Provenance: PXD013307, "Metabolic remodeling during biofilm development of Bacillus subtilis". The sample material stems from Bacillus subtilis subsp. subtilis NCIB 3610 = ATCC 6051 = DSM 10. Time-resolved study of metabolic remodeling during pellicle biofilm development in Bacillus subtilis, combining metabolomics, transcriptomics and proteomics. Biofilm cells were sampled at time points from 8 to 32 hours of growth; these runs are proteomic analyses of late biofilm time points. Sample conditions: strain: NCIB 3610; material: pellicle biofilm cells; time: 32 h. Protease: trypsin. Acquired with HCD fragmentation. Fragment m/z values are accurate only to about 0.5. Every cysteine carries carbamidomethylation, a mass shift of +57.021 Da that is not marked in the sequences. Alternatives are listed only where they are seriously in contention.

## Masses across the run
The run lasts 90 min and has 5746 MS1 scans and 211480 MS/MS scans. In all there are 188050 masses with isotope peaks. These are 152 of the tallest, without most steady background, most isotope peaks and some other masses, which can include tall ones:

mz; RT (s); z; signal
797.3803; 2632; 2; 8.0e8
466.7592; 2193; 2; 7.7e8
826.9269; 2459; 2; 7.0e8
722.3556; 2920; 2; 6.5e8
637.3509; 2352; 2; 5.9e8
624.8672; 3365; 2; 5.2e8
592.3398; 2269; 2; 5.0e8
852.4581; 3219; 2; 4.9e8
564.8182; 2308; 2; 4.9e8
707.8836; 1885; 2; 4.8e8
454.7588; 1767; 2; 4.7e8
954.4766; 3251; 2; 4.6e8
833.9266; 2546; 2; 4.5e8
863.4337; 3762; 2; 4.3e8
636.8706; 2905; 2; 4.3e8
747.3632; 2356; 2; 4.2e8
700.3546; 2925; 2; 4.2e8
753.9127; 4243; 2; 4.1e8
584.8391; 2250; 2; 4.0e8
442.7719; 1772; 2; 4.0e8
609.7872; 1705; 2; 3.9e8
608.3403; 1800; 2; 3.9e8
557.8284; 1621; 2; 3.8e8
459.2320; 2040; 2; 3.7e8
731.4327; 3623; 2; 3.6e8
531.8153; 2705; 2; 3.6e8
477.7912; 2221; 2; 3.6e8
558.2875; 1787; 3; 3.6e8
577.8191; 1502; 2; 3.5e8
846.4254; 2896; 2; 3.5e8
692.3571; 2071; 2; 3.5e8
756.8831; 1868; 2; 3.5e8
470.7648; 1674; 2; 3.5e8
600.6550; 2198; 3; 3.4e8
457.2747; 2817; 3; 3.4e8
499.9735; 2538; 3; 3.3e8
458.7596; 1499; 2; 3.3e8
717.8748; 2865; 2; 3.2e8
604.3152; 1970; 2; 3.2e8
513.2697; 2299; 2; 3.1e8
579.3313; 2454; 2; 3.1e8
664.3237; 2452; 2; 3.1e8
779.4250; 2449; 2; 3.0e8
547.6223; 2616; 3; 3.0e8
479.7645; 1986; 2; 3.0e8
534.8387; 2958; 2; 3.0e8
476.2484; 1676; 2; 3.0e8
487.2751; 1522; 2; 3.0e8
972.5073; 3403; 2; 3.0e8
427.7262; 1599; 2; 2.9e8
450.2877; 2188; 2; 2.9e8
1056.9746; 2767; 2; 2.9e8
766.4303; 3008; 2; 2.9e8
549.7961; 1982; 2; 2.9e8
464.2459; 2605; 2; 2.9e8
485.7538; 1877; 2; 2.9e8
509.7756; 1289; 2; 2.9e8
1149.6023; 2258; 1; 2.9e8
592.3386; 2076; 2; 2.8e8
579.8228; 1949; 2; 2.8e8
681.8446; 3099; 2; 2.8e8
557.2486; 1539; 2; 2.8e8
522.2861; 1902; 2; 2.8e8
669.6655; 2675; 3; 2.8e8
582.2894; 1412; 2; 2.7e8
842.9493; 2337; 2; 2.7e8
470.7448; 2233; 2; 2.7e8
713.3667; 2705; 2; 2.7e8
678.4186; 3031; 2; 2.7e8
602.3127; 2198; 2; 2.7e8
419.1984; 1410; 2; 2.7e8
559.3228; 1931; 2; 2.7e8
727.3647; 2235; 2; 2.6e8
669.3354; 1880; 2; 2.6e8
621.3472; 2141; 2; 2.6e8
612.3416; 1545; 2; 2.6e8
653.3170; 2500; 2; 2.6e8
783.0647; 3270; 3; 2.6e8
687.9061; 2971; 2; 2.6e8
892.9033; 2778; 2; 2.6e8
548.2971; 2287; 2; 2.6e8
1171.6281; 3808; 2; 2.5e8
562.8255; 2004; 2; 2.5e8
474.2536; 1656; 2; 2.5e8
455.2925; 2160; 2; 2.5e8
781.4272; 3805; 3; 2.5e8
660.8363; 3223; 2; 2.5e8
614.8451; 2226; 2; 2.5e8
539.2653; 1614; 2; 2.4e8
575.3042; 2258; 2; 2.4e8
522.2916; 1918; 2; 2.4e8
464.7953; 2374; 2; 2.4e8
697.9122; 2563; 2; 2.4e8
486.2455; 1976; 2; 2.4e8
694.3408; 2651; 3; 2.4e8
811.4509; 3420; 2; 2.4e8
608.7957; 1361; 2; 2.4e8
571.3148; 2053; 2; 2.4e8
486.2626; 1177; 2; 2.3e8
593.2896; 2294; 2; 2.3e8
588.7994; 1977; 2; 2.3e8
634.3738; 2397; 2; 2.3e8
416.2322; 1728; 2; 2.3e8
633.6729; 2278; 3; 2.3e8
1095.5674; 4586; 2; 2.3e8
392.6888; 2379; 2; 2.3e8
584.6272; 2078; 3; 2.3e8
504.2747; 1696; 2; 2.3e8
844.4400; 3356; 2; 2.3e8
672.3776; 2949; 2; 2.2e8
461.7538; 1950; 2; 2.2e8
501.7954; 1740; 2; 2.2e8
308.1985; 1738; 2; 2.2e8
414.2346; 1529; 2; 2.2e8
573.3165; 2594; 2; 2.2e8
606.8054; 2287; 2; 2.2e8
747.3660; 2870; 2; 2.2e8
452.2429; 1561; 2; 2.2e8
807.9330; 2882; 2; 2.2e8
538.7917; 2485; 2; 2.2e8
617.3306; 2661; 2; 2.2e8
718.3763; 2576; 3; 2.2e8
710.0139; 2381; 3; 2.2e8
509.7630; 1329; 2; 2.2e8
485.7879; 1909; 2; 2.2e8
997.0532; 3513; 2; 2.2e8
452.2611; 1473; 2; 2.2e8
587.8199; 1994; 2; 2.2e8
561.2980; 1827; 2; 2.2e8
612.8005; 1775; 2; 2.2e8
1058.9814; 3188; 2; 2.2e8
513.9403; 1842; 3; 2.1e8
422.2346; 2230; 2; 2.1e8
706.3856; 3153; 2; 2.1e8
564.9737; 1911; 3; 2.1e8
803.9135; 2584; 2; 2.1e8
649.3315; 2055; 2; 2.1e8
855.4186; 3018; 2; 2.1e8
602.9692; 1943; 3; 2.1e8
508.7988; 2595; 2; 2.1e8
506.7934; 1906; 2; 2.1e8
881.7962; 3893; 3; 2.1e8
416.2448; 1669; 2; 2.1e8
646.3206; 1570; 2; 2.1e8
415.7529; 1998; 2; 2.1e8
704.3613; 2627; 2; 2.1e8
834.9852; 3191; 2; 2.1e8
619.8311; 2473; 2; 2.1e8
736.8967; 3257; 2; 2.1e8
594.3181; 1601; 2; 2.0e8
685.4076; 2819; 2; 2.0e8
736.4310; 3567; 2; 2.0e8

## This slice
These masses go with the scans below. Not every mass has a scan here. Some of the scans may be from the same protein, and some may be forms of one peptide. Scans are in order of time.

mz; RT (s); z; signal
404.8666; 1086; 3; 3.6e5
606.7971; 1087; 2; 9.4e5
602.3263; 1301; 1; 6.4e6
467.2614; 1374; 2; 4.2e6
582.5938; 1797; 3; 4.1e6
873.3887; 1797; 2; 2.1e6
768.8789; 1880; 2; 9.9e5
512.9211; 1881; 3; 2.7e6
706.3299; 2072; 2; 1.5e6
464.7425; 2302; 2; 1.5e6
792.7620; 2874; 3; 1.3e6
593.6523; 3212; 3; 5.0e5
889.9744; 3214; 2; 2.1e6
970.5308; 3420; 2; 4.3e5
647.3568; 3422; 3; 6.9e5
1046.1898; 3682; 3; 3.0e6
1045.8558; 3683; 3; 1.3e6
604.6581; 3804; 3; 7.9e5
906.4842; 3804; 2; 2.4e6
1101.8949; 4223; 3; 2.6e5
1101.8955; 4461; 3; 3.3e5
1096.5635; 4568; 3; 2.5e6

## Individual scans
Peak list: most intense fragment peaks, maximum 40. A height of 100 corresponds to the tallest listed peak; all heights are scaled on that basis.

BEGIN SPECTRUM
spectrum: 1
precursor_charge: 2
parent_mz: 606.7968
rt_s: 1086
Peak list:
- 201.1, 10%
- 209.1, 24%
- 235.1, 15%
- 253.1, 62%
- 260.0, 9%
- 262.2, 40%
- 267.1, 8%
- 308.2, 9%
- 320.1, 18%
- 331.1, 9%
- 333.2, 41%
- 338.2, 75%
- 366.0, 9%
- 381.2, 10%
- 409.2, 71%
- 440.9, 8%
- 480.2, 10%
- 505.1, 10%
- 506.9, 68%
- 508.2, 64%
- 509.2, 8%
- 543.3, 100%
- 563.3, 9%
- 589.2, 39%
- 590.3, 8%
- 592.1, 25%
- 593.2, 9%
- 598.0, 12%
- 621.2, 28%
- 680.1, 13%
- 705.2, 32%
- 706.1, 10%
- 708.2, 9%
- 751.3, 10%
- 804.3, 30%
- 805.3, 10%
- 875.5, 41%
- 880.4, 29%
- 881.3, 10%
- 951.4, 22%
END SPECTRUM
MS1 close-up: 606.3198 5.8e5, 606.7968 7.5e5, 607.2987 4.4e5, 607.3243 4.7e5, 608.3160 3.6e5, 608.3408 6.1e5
Ranking:
* AEHAVLSGDAKD: 99%
Protein: Dipeptide transport ATP-binding protein DppD (dppD, P26905)
Fragment annotation:
201.1: b2
262.2: y2
320.1: b3-H2O
333.2: y3
338.2: b3
381.2: a4
409.2: b4
440.9: b9²⁺
480.2: a5
505.1: y5
506.9: y10²⁺
508.2: b5
509.2: b5 iso1
592.1: y6
593.2: y6 iso1
598.0: precursor-H2O²⁺
621.2: b6
705.2: y7
706.1: y7 iso1
708.2: b7
804.3: y8
805.3: y8 iso1
875.5: y9
880.4: b9
881.3: b9 iso1
951.4: b10

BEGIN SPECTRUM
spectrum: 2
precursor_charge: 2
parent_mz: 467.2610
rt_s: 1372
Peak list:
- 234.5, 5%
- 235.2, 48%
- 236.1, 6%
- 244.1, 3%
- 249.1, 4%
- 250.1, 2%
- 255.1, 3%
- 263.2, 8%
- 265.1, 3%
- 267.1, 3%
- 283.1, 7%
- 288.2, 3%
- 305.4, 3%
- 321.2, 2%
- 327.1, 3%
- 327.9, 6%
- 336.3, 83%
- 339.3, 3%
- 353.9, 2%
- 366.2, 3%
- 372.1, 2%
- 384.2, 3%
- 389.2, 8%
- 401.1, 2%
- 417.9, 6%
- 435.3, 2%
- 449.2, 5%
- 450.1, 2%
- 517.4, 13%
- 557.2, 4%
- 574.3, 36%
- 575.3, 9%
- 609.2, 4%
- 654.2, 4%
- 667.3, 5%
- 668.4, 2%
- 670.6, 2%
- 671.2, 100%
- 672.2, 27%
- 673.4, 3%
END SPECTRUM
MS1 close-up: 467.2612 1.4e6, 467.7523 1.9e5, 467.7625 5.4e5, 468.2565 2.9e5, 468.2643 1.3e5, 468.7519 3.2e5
Ranking:
* VYPGQTIR: 99%
Protein: Dipeptide transport ATP-binding protein DppD (dppD, P26905)
Fragment annotation:
235.2: a2
263.2: b2
288.2: y2
336.3: y6²⁺
517.4: y4
574.3: y5
575.3: y5 iso1
671.2: y6
672.2: y6 iso1

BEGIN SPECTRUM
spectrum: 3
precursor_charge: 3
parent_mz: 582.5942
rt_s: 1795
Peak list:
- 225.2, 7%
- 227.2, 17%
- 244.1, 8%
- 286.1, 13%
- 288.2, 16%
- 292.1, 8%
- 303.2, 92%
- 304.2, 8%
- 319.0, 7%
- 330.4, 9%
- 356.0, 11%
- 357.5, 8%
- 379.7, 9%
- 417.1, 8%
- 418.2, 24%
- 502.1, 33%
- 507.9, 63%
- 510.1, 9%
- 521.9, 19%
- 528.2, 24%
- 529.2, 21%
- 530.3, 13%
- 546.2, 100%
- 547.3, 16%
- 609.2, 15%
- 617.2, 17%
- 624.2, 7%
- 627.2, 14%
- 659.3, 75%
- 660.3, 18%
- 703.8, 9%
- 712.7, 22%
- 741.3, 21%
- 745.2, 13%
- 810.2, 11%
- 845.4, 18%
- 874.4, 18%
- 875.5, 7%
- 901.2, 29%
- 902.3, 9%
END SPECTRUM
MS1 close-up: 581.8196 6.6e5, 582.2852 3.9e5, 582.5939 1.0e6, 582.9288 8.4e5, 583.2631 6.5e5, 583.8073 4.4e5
Ranking:
* SDSHTVNCWLQDQR: 99%
Protein: Dipeptide transport ATP-binding protein DppD (dppD, P26905)
Fragment annotation:
286.1: y2-NH3
303.2: y2
330.4: y5²⁺
418.2: y3
510.1: b5-H2O
528.2: b5
546.2: y4
547.3: y4 iso1
609.2: b6-H2O
627.2: b6
659.3: y5
741.3: b7
845.4: y6
901.2: b8
902.3: b8 iso1

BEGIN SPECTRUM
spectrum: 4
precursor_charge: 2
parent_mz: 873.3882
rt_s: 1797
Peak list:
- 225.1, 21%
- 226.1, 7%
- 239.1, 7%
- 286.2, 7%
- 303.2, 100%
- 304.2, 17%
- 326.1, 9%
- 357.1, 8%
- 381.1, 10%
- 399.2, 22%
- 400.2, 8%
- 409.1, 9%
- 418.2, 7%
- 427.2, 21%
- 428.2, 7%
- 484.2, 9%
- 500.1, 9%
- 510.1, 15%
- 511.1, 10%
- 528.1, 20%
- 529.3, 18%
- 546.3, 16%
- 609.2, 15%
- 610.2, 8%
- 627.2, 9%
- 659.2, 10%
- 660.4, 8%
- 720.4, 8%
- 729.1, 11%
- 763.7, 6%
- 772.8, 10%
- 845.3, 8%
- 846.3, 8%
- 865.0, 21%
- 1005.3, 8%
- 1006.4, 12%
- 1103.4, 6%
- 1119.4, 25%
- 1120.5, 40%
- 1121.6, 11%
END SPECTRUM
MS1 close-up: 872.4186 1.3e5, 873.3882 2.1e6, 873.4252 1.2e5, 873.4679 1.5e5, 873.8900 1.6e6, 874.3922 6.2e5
The same neutral mass as scan 3, in a different charge state and at about the same time. Shared peaks include that scan's b5, b6, y2, y3, y4, y5 and y6.
Ranking:
* SDSHTVNCWLQDQR: 99%
Protein: Dipeptide transport ATP-binding protein DppD (dppD, P26905)
Fragment annotation:
286.2: y2-NH3
303.2: y2
399.2: a4
409.1: b4-H2O
418.2: y3
427.2: b4
428.2: b4 iso1
500.1: a5
510.1: b5-H2O
528.1: b5
546.3: y4
609.2: b6-H2O
610.2: b6-H2O iso1
627.2: b6
659.2: y5
729.1: y11²⁺
845.3: y6
1005.3: y7
1119.4: y8

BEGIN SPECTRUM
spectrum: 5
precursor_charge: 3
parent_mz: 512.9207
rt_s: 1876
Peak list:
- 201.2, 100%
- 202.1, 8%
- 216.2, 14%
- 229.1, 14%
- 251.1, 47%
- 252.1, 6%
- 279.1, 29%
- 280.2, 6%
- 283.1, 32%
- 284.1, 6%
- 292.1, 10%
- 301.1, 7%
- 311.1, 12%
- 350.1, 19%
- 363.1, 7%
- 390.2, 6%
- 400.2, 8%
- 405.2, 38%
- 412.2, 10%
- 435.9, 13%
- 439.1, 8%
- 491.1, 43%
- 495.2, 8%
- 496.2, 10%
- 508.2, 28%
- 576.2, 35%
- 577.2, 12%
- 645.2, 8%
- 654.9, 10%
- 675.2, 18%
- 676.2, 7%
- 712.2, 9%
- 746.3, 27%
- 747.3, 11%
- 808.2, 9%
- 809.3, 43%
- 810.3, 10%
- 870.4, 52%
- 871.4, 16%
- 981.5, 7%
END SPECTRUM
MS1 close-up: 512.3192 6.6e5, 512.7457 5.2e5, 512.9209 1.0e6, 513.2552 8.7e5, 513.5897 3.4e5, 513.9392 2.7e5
Ranking:
* DIFYQPQHPYTK: 90%
Protein: Dipeptide transport ATP-binding protein DppD (dppD, P26905)
Fragment annotation:
201.2: a2
229.1: b2
435.9: y7²⁺
508.2: y4
645.2: y5
654.9: y10²⁺
746.3: b6-H2O
747.3: b6-H2O iso1
870.4: y7
871.4: y7 iso1
981.5: y8-NH3

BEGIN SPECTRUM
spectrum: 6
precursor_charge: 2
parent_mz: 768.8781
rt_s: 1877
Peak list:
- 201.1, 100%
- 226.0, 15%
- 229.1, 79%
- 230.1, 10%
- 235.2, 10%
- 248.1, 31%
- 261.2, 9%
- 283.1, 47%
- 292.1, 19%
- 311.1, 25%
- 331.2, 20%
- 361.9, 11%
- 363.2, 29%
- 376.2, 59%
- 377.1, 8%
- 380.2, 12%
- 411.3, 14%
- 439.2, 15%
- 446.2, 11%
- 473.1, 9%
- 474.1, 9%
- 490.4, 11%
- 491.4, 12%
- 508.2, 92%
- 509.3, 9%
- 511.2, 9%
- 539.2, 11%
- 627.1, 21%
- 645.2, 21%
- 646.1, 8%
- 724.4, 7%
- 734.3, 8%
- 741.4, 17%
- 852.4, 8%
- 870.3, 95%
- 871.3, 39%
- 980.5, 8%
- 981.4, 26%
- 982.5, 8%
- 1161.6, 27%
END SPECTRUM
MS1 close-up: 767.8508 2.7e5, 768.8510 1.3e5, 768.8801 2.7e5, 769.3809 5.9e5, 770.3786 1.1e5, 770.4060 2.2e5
Same neutral mass as scan 5, in a different charge state and at about the same time. Recurring here: that scan's b2, y4, y5 and y7.
Ranking:
* DIFYQPQHPYTK: 99%
Protein: Dipeptide transport ATP-binding protein DppD (dppD, P26905)
Fragment annotation:
201.1: a2
229.1: b2
248.1: y2
376.2: b3
377.1: b3 iso1
411.3: y3
508.2: y4
509.3: y4 iso1
511.2: a4
539.2: b4
645.2: y5
646.1: y5 iso1
852.4: y7-H2O
870.3: y7
871.3: y7 iso1
980.5: y8-H2O
981.4: y8-NH3
982.5: y8-NH3 iso1
1161.6: y9

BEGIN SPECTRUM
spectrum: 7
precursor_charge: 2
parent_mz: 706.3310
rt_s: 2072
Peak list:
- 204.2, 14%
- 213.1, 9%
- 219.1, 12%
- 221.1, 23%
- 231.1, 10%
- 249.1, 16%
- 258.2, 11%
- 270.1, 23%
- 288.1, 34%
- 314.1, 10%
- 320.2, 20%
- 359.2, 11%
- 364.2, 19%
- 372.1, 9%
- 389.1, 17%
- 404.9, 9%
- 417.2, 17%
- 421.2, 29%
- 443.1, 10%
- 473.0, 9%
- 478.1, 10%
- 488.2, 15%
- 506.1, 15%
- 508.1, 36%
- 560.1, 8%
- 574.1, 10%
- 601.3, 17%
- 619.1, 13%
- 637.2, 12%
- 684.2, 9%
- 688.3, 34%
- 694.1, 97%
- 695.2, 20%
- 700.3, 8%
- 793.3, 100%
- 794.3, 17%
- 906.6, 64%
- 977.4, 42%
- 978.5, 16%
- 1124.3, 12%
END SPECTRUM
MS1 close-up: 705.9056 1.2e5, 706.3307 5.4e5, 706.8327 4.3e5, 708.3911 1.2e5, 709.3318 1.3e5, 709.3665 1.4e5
Ranking:
* GETFAIVGESGCGK: 99%
Protein: Dipeptide transport ATP-binding protein DppD (dppD, P26905)
Fragment annotation:
204.2: y2
270.1: b3-H2O
288.1: b3
364.2: y3
417.2: b4-H2O
421.2: y4
478.1: a5
488.2: b5-H2O
506.1: b5
508.1: y5
601.3: b6-H2O
619.1: b6
637.2: y6
694.1: y7
695.2: y7 iso1
700.3: b7-H2O
793.3: y8
794.3: y8 iso1
906.6: y9
977.4: y10
978.5: y10 iso1
1124.3: y11

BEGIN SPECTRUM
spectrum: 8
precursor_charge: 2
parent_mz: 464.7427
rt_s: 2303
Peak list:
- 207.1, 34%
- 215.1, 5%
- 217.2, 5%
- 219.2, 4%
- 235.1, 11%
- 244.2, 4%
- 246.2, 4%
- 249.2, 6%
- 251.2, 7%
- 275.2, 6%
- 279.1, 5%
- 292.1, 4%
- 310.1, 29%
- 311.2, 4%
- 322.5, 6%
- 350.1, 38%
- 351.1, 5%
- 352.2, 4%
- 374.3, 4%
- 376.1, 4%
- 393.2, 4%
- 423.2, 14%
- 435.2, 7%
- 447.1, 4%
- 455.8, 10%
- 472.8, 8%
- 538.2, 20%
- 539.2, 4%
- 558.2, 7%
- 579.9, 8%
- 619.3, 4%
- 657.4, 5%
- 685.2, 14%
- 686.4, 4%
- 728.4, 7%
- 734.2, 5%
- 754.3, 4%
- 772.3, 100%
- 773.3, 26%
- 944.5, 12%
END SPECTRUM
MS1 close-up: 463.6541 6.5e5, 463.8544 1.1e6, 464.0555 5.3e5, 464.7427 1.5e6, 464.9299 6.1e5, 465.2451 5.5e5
Ranking:
* GVSFDLYK: 99%
Protein: Dipeptide transport ATP-binding protein DppD (dppD, P26905)
Fragment annotation:
244.2: b3
292.1: y2-H2O
310.1: y2
423.2: y3
455.8: precursor-H2O²⁺
538.2: y4
539.2: y4 iso1
619.3: b6
685.2: y5
686.4: y5 iso1
772.3: y6
773.3: y6 iso1

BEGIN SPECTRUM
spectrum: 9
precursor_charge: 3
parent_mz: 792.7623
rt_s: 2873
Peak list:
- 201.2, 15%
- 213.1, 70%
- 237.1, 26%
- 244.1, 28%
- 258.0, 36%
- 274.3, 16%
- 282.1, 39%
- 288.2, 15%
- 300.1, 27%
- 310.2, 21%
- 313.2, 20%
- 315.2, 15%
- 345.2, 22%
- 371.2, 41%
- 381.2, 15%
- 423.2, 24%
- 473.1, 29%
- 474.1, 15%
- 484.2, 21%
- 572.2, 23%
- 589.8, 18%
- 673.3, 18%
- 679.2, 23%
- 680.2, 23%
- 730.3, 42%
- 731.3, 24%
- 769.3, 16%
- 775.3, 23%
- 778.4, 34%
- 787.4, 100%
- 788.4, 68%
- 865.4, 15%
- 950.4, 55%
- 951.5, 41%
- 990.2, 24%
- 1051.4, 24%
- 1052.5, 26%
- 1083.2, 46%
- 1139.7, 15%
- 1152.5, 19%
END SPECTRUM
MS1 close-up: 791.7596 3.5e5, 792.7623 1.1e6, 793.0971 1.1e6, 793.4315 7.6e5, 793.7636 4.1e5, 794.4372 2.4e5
Ranking:
* VLSVQNLHVSFTTYGGTVQAVR: 99%
Protein: Dipeptide transport ATP-binding protein DppD (dppD, P26905)
Fragment annotation:
213.1: b2
237.1: y4²⁺
282.1: b3-H2O
300.1: b3
345.2: y3
371.2: a4
381.2: b4-H2O
473.1: y4
572.2: y5
673.3: y6
730.3: y7
731.3: y7 iso1
769.3: y8-H2O
787.4: y8
950.4: y9
951.5: y9 iso1
1051.4: y10
1052.5: b20²⁺
1152.5: y11

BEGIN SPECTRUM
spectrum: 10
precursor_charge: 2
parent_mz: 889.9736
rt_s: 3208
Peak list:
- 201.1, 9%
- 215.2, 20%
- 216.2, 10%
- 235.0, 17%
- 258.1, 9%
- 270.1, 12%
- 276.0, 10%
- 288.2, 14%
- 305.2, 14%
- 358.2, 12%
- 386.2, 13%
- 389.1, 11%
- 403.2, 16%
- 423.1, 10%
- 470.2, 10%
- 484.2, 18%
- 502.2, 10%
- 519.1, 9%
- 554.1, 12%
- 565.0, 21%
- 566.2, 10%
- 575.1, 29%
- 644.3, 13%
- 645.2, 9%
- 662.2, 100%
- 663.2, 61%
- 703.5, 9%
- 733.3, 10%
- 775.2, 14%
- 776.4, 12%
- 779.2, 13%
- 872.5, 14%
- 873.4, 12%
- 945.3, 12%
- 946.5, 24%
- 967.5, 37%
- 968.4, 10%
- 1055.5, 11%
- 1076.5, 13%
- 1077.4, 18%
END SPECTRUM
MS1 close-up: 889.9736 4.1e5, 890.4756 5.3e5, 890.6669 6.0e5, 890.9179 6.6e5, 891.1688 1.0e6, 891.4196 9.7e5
Ranking:
* SVTSQSIMGLLPPYSAK: 90%
Protein: Dipeptide transport ATP-binding protein DppD (dppD, P26905)
Fragment annotation:
270.1: b3-H2O
288.2: b3
305.2: y3
565.0: y5
644.3: y6-H2O
662.2: y6
775.2: y7
945.3: y9
1076.5: y10

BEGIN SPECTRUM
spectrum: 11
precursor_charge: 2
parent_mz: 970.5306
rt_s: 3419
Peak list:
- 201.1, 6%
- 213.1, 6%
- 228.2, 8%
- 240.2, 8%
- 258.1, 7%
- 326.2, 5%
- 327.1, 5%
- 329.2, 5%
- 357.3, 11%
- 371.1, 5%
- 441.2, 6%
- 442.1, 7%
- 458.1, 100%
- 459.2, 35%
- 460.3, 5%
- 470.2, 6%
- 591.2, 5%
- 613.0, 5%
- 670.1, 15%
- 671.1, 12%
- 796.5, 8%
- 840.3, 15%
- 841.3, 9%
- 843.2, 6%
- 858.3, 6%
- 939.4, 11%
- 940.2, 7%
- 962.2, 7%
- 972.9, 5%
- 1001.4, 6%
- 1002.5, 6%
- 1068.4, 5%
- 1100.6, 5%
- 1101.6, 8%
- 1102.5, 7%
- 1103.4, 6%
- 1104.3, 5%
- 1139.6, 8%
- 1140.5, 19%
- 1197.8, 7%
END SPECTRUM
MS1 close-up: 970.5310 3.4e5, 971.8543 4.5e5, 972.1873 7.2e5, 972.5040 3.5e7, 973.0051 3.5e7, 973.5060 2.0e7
Ranking:
* KEVLSMLSLVGIPDPGER: 90%
Protein: Dipeptide transport ATP-binding protein DppD (dppD, P26905)
Fragment annotation:
240.2: b2-H2O
258.1: b2
329.2: a3
357.3: b3
441.2: y4-NH3
442.1: a4
458.1: y4
459.2: y4 iso1
470.2: b4
670.1: y6
840.3: y8
841.3: y8 iso1
939.4: y9
940.2: y9 iso1
1001.4: b9
1100.6: b10
1139.6: y11 or b11-H2O
1140.5: b11-NH3

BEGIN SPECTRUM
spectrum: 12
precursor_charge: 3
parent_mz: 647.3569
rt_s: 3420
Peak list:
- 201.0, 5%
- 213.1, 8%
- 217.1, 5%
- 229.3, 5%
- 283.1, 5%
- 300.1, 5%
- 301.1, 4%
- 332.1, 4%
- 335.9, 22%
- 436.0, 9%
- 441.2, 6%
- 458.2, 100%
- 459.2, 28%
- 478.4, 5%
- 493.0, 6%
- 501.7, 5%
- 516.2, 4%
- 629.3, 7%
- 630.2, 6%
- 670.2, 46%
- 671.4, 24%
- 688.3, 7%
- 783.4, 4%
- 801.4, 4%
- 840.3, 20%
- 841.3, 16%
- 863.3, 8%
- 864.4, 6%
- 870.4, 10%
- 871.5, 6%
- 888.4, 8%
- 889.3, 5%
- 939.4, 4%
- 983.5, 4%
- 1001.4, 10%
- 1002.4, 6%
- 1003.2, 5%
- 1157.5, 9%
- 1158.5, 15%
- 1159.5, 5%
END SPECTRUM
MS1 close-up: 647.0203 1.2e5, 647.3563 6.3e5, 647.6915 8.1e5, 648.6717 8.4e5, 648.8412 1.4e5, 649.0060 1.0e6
The same neutral mass as scan 11, at another charge and at about the same time. The peaks in common include that scan's b9, y4, y6, y8 and y9.
Ranking:
* KEVLSMLSLVGIPDPGER: 90%
Protein: Dipeptide transport ATP-binding protein DppD (dppD, P26905)
Fragment annotation:
335.9: y6²⁺ or b6-H2O²⁺
441.2: y4-NH3
458.2: y4
459.2: y4 iso1
501.7: b9²⁺
670.2: y6
671.4: y6 iso1
688.3: b6
801.4: b7
840.3: y8
870.4: b8-H2O
871.5: b8-H2O iso1
888.4: b8
889.3: b8 iso1
939.4: y9
983.5: b9-H2O
1001.4: b9
1002.4: b9 iso1
1157.5: b11

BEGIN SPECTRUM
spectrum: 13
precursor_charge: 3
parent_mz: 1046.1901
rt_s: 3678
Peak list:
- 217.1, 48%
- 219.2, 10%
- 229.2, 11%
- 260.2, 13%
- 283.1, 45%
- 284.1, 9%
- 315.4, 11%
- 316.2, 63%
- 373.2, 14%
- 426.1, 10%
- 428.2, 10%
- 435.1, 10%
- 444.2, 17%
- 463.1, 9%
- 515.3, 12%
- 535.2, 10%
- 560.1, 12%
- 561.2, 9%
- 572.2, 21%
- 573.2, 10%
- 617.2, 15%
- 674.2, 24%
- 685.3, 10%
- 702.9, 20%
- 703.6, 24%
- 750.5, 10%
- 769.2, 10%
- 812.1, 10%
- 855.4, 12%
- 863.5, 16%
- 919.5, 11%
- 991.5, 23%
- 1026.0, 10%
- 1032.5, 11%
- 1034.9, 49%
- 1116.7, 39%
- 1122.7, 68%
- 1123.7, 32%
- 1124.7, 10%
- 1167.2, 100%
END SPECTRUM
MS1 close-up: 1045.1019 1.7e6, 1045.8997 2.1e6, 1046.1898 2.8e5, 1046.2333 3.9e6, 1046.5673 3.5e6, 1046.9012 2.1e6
Ranking: none found

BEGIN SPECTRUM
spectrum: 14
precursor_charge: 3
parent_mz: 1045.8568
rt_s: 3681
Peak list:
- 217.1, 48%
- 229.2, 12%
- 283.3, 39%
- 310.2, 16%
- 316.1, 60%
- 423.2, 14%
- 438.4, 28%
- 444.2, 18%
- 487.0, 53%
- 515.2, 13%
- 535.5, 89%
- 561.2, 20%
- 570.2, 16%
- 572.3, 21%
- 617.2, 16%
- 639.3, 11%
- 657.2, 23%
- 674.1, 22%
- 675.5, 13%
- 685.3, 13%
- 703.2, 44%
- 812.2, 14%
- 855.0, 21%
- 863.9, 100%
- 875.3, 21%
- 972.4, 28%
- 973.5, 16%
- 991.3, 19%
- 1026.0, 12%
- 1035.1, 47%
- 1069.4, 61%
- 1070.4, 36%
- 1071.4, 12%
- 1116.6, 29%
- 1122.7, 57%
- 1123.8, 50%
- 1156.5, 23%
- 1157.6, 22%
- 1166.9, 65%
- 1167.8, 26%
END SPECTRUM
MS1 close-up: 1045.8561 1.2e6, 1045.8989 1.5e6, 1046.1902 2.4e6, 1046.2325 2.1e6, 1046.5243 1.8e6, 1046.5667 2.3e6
Ranking:
* LDLNGAELTPIDGTPPDLFSPPPGCPFAAR: 60%
* other: 40%
Protein: Dipeptide transport ATP-binding protein DppD (dppD, P26905), if the peptide is right
Fragment annotation:
438.4: y8²⁺
487.0: y9²⁺
561.2: y5
685.3: a7
703.2: y6-H2O
863.9: y16²⁺
875.3: y8
972.4: y9
973.5: y9 iso1
1069.4: y10
1070.4: y10 iso1
1156.5: y11

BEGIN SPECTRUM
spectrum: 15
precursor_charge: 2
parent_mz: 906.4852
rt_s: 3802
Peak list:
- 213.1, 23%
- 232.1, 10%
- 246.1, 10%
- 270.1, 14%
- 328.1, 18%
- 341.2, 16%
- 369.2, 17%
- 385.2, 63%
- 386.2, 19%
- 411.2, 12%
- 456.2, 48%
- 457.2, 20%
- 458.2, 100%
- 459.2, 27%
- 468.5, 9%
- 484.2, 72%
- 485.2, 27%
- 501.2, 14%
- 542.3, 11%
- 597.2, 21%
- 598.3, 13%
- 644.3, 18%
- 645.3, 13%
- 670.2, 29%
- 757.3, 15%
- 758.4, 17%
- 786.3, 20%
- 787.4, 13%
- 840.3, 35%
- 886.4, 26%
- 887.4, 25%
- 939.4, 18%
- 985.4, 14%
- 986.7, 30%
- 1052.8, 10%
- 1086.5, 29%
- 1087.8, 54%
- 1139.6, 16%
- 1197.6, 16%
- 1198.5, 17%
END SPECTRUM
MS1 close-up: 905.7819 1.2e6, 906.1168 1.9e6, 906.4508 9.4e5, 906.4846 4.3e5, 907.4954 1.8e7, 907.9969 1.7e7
Against scan 11, the neutral mass is about 128.09 Da lighter. Recurring here: scan 11's y4, y6, y8 and y9.
Ranking:
* EVLSMLSLVGIPDPGER: 90%
Protein: Dipeptide transport ATP-binding protein DppD (dppD, P26905)
Fragment annotation:
411.2: b4-H2O
458.2: y4
459.2: y4 iso1
542.3: b5-H2O
670.2: y6
840.3: y8
939.4: y9
1139.6: y11

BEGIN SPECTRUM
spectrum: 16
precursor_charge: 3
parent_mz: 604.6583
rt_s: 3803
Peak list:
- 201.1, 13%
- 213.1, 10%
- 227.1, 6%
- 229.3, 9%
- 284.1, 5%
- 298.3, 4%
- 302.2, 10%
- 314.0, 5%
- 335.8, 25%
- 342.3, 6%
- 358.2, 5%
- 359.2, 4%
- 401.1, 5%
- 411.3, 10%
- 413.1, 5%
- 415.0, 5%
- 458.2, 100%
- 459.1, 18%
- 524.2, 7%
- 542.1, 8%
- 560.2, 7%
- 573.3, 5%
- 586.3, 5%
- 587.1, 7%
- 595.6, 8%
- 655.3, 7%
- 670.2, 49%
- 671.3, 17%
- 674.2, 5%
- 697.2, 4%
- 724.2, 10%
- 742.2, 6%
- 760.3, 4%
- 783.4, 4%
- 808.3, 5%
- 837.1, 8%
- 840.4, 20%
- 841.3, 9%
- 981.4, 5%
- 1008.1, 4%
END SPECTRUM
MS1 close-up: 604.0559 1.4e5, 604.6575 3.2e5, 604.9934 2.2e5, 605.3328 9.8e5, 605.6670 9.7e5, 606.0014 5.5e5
Same neutral mass as scan 15, in a different charge state and at about the same time. Shared peaks include that scan's y4, y6 and y8.
Ranking:
* EVLSMLSLVGIPDPGER: 99%
Protein: Dipeptide transport ATP-binding protein DppD (dppD, P26905)
Fragment annotation:
201.1: a2
335.8: y6²⁺
342.3: b3
411.3: b4-H2O
458.2: y4
459.1: y4 iso1
560.2: b5
573.3: y5
655.3: b6-H2O
670.2: y6
671.3: y6 iso1
760.3: b7
783.4: y7
840.4: y8
841.3: y8 iso1

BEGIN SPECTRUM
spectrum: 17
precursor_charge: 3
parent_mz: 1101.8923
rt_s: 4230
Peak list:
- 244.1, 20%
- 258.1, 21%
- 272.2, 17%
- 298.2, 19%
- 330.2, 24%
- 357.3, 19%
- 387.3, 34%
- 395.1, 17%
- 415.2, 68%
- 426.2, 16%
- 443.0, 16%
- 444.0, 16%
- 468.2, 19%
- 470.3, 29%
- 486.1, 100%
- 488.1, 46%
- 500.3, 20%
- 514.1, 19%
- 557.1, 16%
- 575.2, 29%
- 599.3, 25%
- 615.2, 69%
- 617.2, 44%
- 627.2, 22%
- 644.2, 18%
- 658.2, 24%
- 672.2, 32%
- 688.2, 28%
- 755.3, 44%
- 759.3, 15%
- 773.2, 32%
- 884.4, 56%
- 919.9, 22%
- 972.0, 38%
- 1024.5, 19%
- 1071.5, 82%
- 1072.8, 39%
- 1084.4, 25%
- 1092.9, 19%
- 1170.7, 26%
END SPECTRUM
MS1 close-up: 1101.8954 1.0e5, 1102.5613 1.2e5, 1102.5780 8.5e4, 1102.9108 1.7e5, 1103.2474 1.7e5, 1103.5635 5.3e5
Ranking:
* GADISMIFQDPM[Oxidation]TALNPTLTVGDQLGEALLR: 90%
Protein: Dipeptide transport ATP-binding protein DppD (dppD, P26905)
Fragment annotation:
244.1: b3
357.3: b4
426.2: b5-H2O
444.0: b5
557.1: b6-H2O
575.2: b6
658.2: y6
688.2: b7
1071.5: y10
1170.7: y11

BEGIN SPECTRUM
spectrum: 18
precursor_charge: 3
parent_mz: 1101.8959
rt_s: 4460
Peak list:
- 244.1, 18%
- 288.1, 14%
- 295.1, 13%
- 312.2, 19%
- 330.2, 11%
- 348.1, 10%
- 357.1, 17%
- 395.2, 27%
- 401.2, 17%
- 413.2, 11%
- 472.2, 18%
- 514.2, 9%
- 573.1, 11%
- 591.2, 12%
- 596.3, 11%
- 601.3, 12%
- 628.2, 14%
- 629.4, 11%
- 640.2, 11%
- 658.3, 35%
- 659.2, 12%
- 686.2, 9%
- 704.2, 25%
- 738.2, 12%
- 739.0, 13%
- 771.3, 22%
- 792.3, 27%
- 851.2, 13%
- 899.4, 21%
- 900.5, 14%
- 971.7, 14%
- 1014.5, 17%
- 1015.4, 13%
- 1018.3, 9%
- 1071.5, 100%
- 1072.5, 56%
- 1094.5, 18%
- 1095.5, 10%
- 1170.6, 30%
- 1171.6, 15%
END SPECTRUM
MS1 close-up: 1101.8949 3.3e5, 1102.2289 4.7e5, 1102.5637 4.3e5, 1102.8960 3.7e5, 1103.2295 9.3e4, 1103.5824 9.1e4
Same precursor as scan 17, but 4 min later. A modification may sit on another residue here, which would move the fragments between the two sites. Recurring here: that scan's b3, b4, y6, y10 and y11.
Ranking:
* GADISM[Oxidation]IFQDPMTALNPTLTVGDQLGEALLR: 99%
Protein: Dipeptide transport ATP-binding protein DppD (dppD, P26905)
Fragment annotation:
244.1: b3
288.1: y2
357.1: b4
401.2: y3
472.2: y4
573.1: b6-H2O
591.2: b6
601.3: y5
658.3: y6
659.2: y6 iso1
686.2: b7-H2O
704.2: b7
771.3: y7
792.3: y15²⁺
851.2: b8
899.4: y8
900.5: y8 iso1
1014.5: y9
1015.4: y9 iso1
1071.5: y10
1072.5: y10 iso1
1094.5: b10
1095.5: b10 iso1
1170.6: y11
1171.6: y11 iso1

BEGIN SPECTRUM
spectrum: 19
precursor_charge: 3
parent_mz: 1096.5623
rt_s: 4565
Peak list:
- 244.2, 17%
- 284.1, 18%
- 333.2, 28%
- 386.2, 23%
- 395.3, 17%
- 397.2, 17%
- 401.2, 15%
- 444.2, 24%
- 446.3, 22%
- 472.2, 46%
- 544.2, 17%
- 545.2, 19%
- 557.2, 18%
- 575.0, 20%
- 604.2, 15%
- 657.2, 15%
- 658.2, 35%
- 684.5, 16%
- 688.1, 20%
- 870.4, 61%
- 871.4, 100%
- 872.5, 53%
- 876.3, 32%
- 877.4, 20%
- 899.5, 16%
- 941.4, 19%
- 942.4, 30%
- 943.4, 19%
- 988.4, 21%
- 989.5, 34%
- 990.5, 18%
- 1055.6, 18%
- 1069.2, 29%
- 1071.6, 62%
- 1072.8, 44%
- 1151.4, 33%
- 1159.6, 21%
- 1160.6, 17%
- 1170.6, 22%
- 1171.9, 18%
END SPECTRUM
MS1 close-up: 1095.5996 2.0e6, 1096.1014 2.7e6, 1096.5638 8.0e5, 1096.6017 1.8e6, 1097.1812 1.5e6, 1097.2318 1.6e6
Against scan 17, the neutral mass is about 15.99 Da lighter. Shared peaks include that scan's b3, b5, b6, b7, y6, y10 and y11.
Ranking:
* GADISMIFQDPMTALNPTLTVGDQLGEALLR: 90%
Protein: Dipeptide transport ATP-binding protein DppD (dppD, P26905)
Fragment annotation:
244.2: b3
386.2: y7²⁺
401.2: y3
444.2: b5
472.2: y4
557.2: b6-H2O
575.0: b6
658.2: y6
688.1: b7
899.5: y8
941.4: y18²⁺
1071.6: y10
1170.6: y11

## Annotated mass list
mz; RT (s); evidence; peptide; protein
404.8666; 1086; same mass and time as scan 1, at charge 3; AEHAVLSGDAKD; dppD
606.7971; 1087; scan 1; AEHAVLSGDAKD; dppD
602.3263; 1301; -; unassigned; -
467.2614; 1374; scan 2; VYPGQTIR; dppD
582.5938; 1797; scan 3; SDSHTVNCWLQDQR; dppD
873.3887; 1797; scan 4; SDSHTVNCWLQDQR; dppD
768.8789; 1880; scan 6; DIFYQPQHPYTK; dppD
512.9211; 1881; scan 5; DIFYQPQHPYTK; dppD
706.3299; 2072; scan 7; GETFAIVGESGCGK; dppD
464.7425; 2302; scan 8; GVSFDLYK; dppD
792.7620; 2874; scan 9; VLSVQNLHVSFTTYGGTVQAVR; dppD
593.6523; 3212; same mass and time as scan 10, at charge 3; SVTSQSIMGLLPPYSAK; dppD
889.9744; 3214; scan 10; SVTSQSIMGLLPPYSAK; dppD
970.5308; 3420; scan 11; KEVLSMLSLVGIPDPGER; dppD
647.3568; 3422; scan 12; KEVLSMLSLVGIPDPGER; dppD
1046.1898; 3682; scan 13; unassigned; -
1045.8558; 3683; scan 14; LDLNGAELTPIDGTPPDLFSPPPGCPFAAR (uncertain); dppD, if the peptide is right
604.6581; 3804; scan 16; EVLSMLSLVGIPDPGER; dppD
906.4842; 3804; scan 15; EVLSMLSLVGIPDPGER; dppD
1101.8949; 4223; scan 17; GADISMIFQDPM[Oxidation]TALNPTLTVGDQLGEALLR; dppD
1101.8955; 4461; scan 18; GADISM[Oxidation]IFQDPMTALNPTLTVGDQLGEALLR; dppD
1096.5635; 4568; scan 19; GADISMIFQDPMTALNPTLTVGDQLGEALLR; dppD

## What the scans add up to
- Scans 1, 2, 3, 4, 5, 6, 7, 8, 9, 10, 11, 12, 15, 16, 17, 18 and 19: 11 peptides of Dipeptide transport ATP-binding protein DppD (dppD, P26905). These scans cover residues 4-64, 90-120, 131-148, 242-253 and 302-335 of its 335 residues. Scan 14 may belong here too.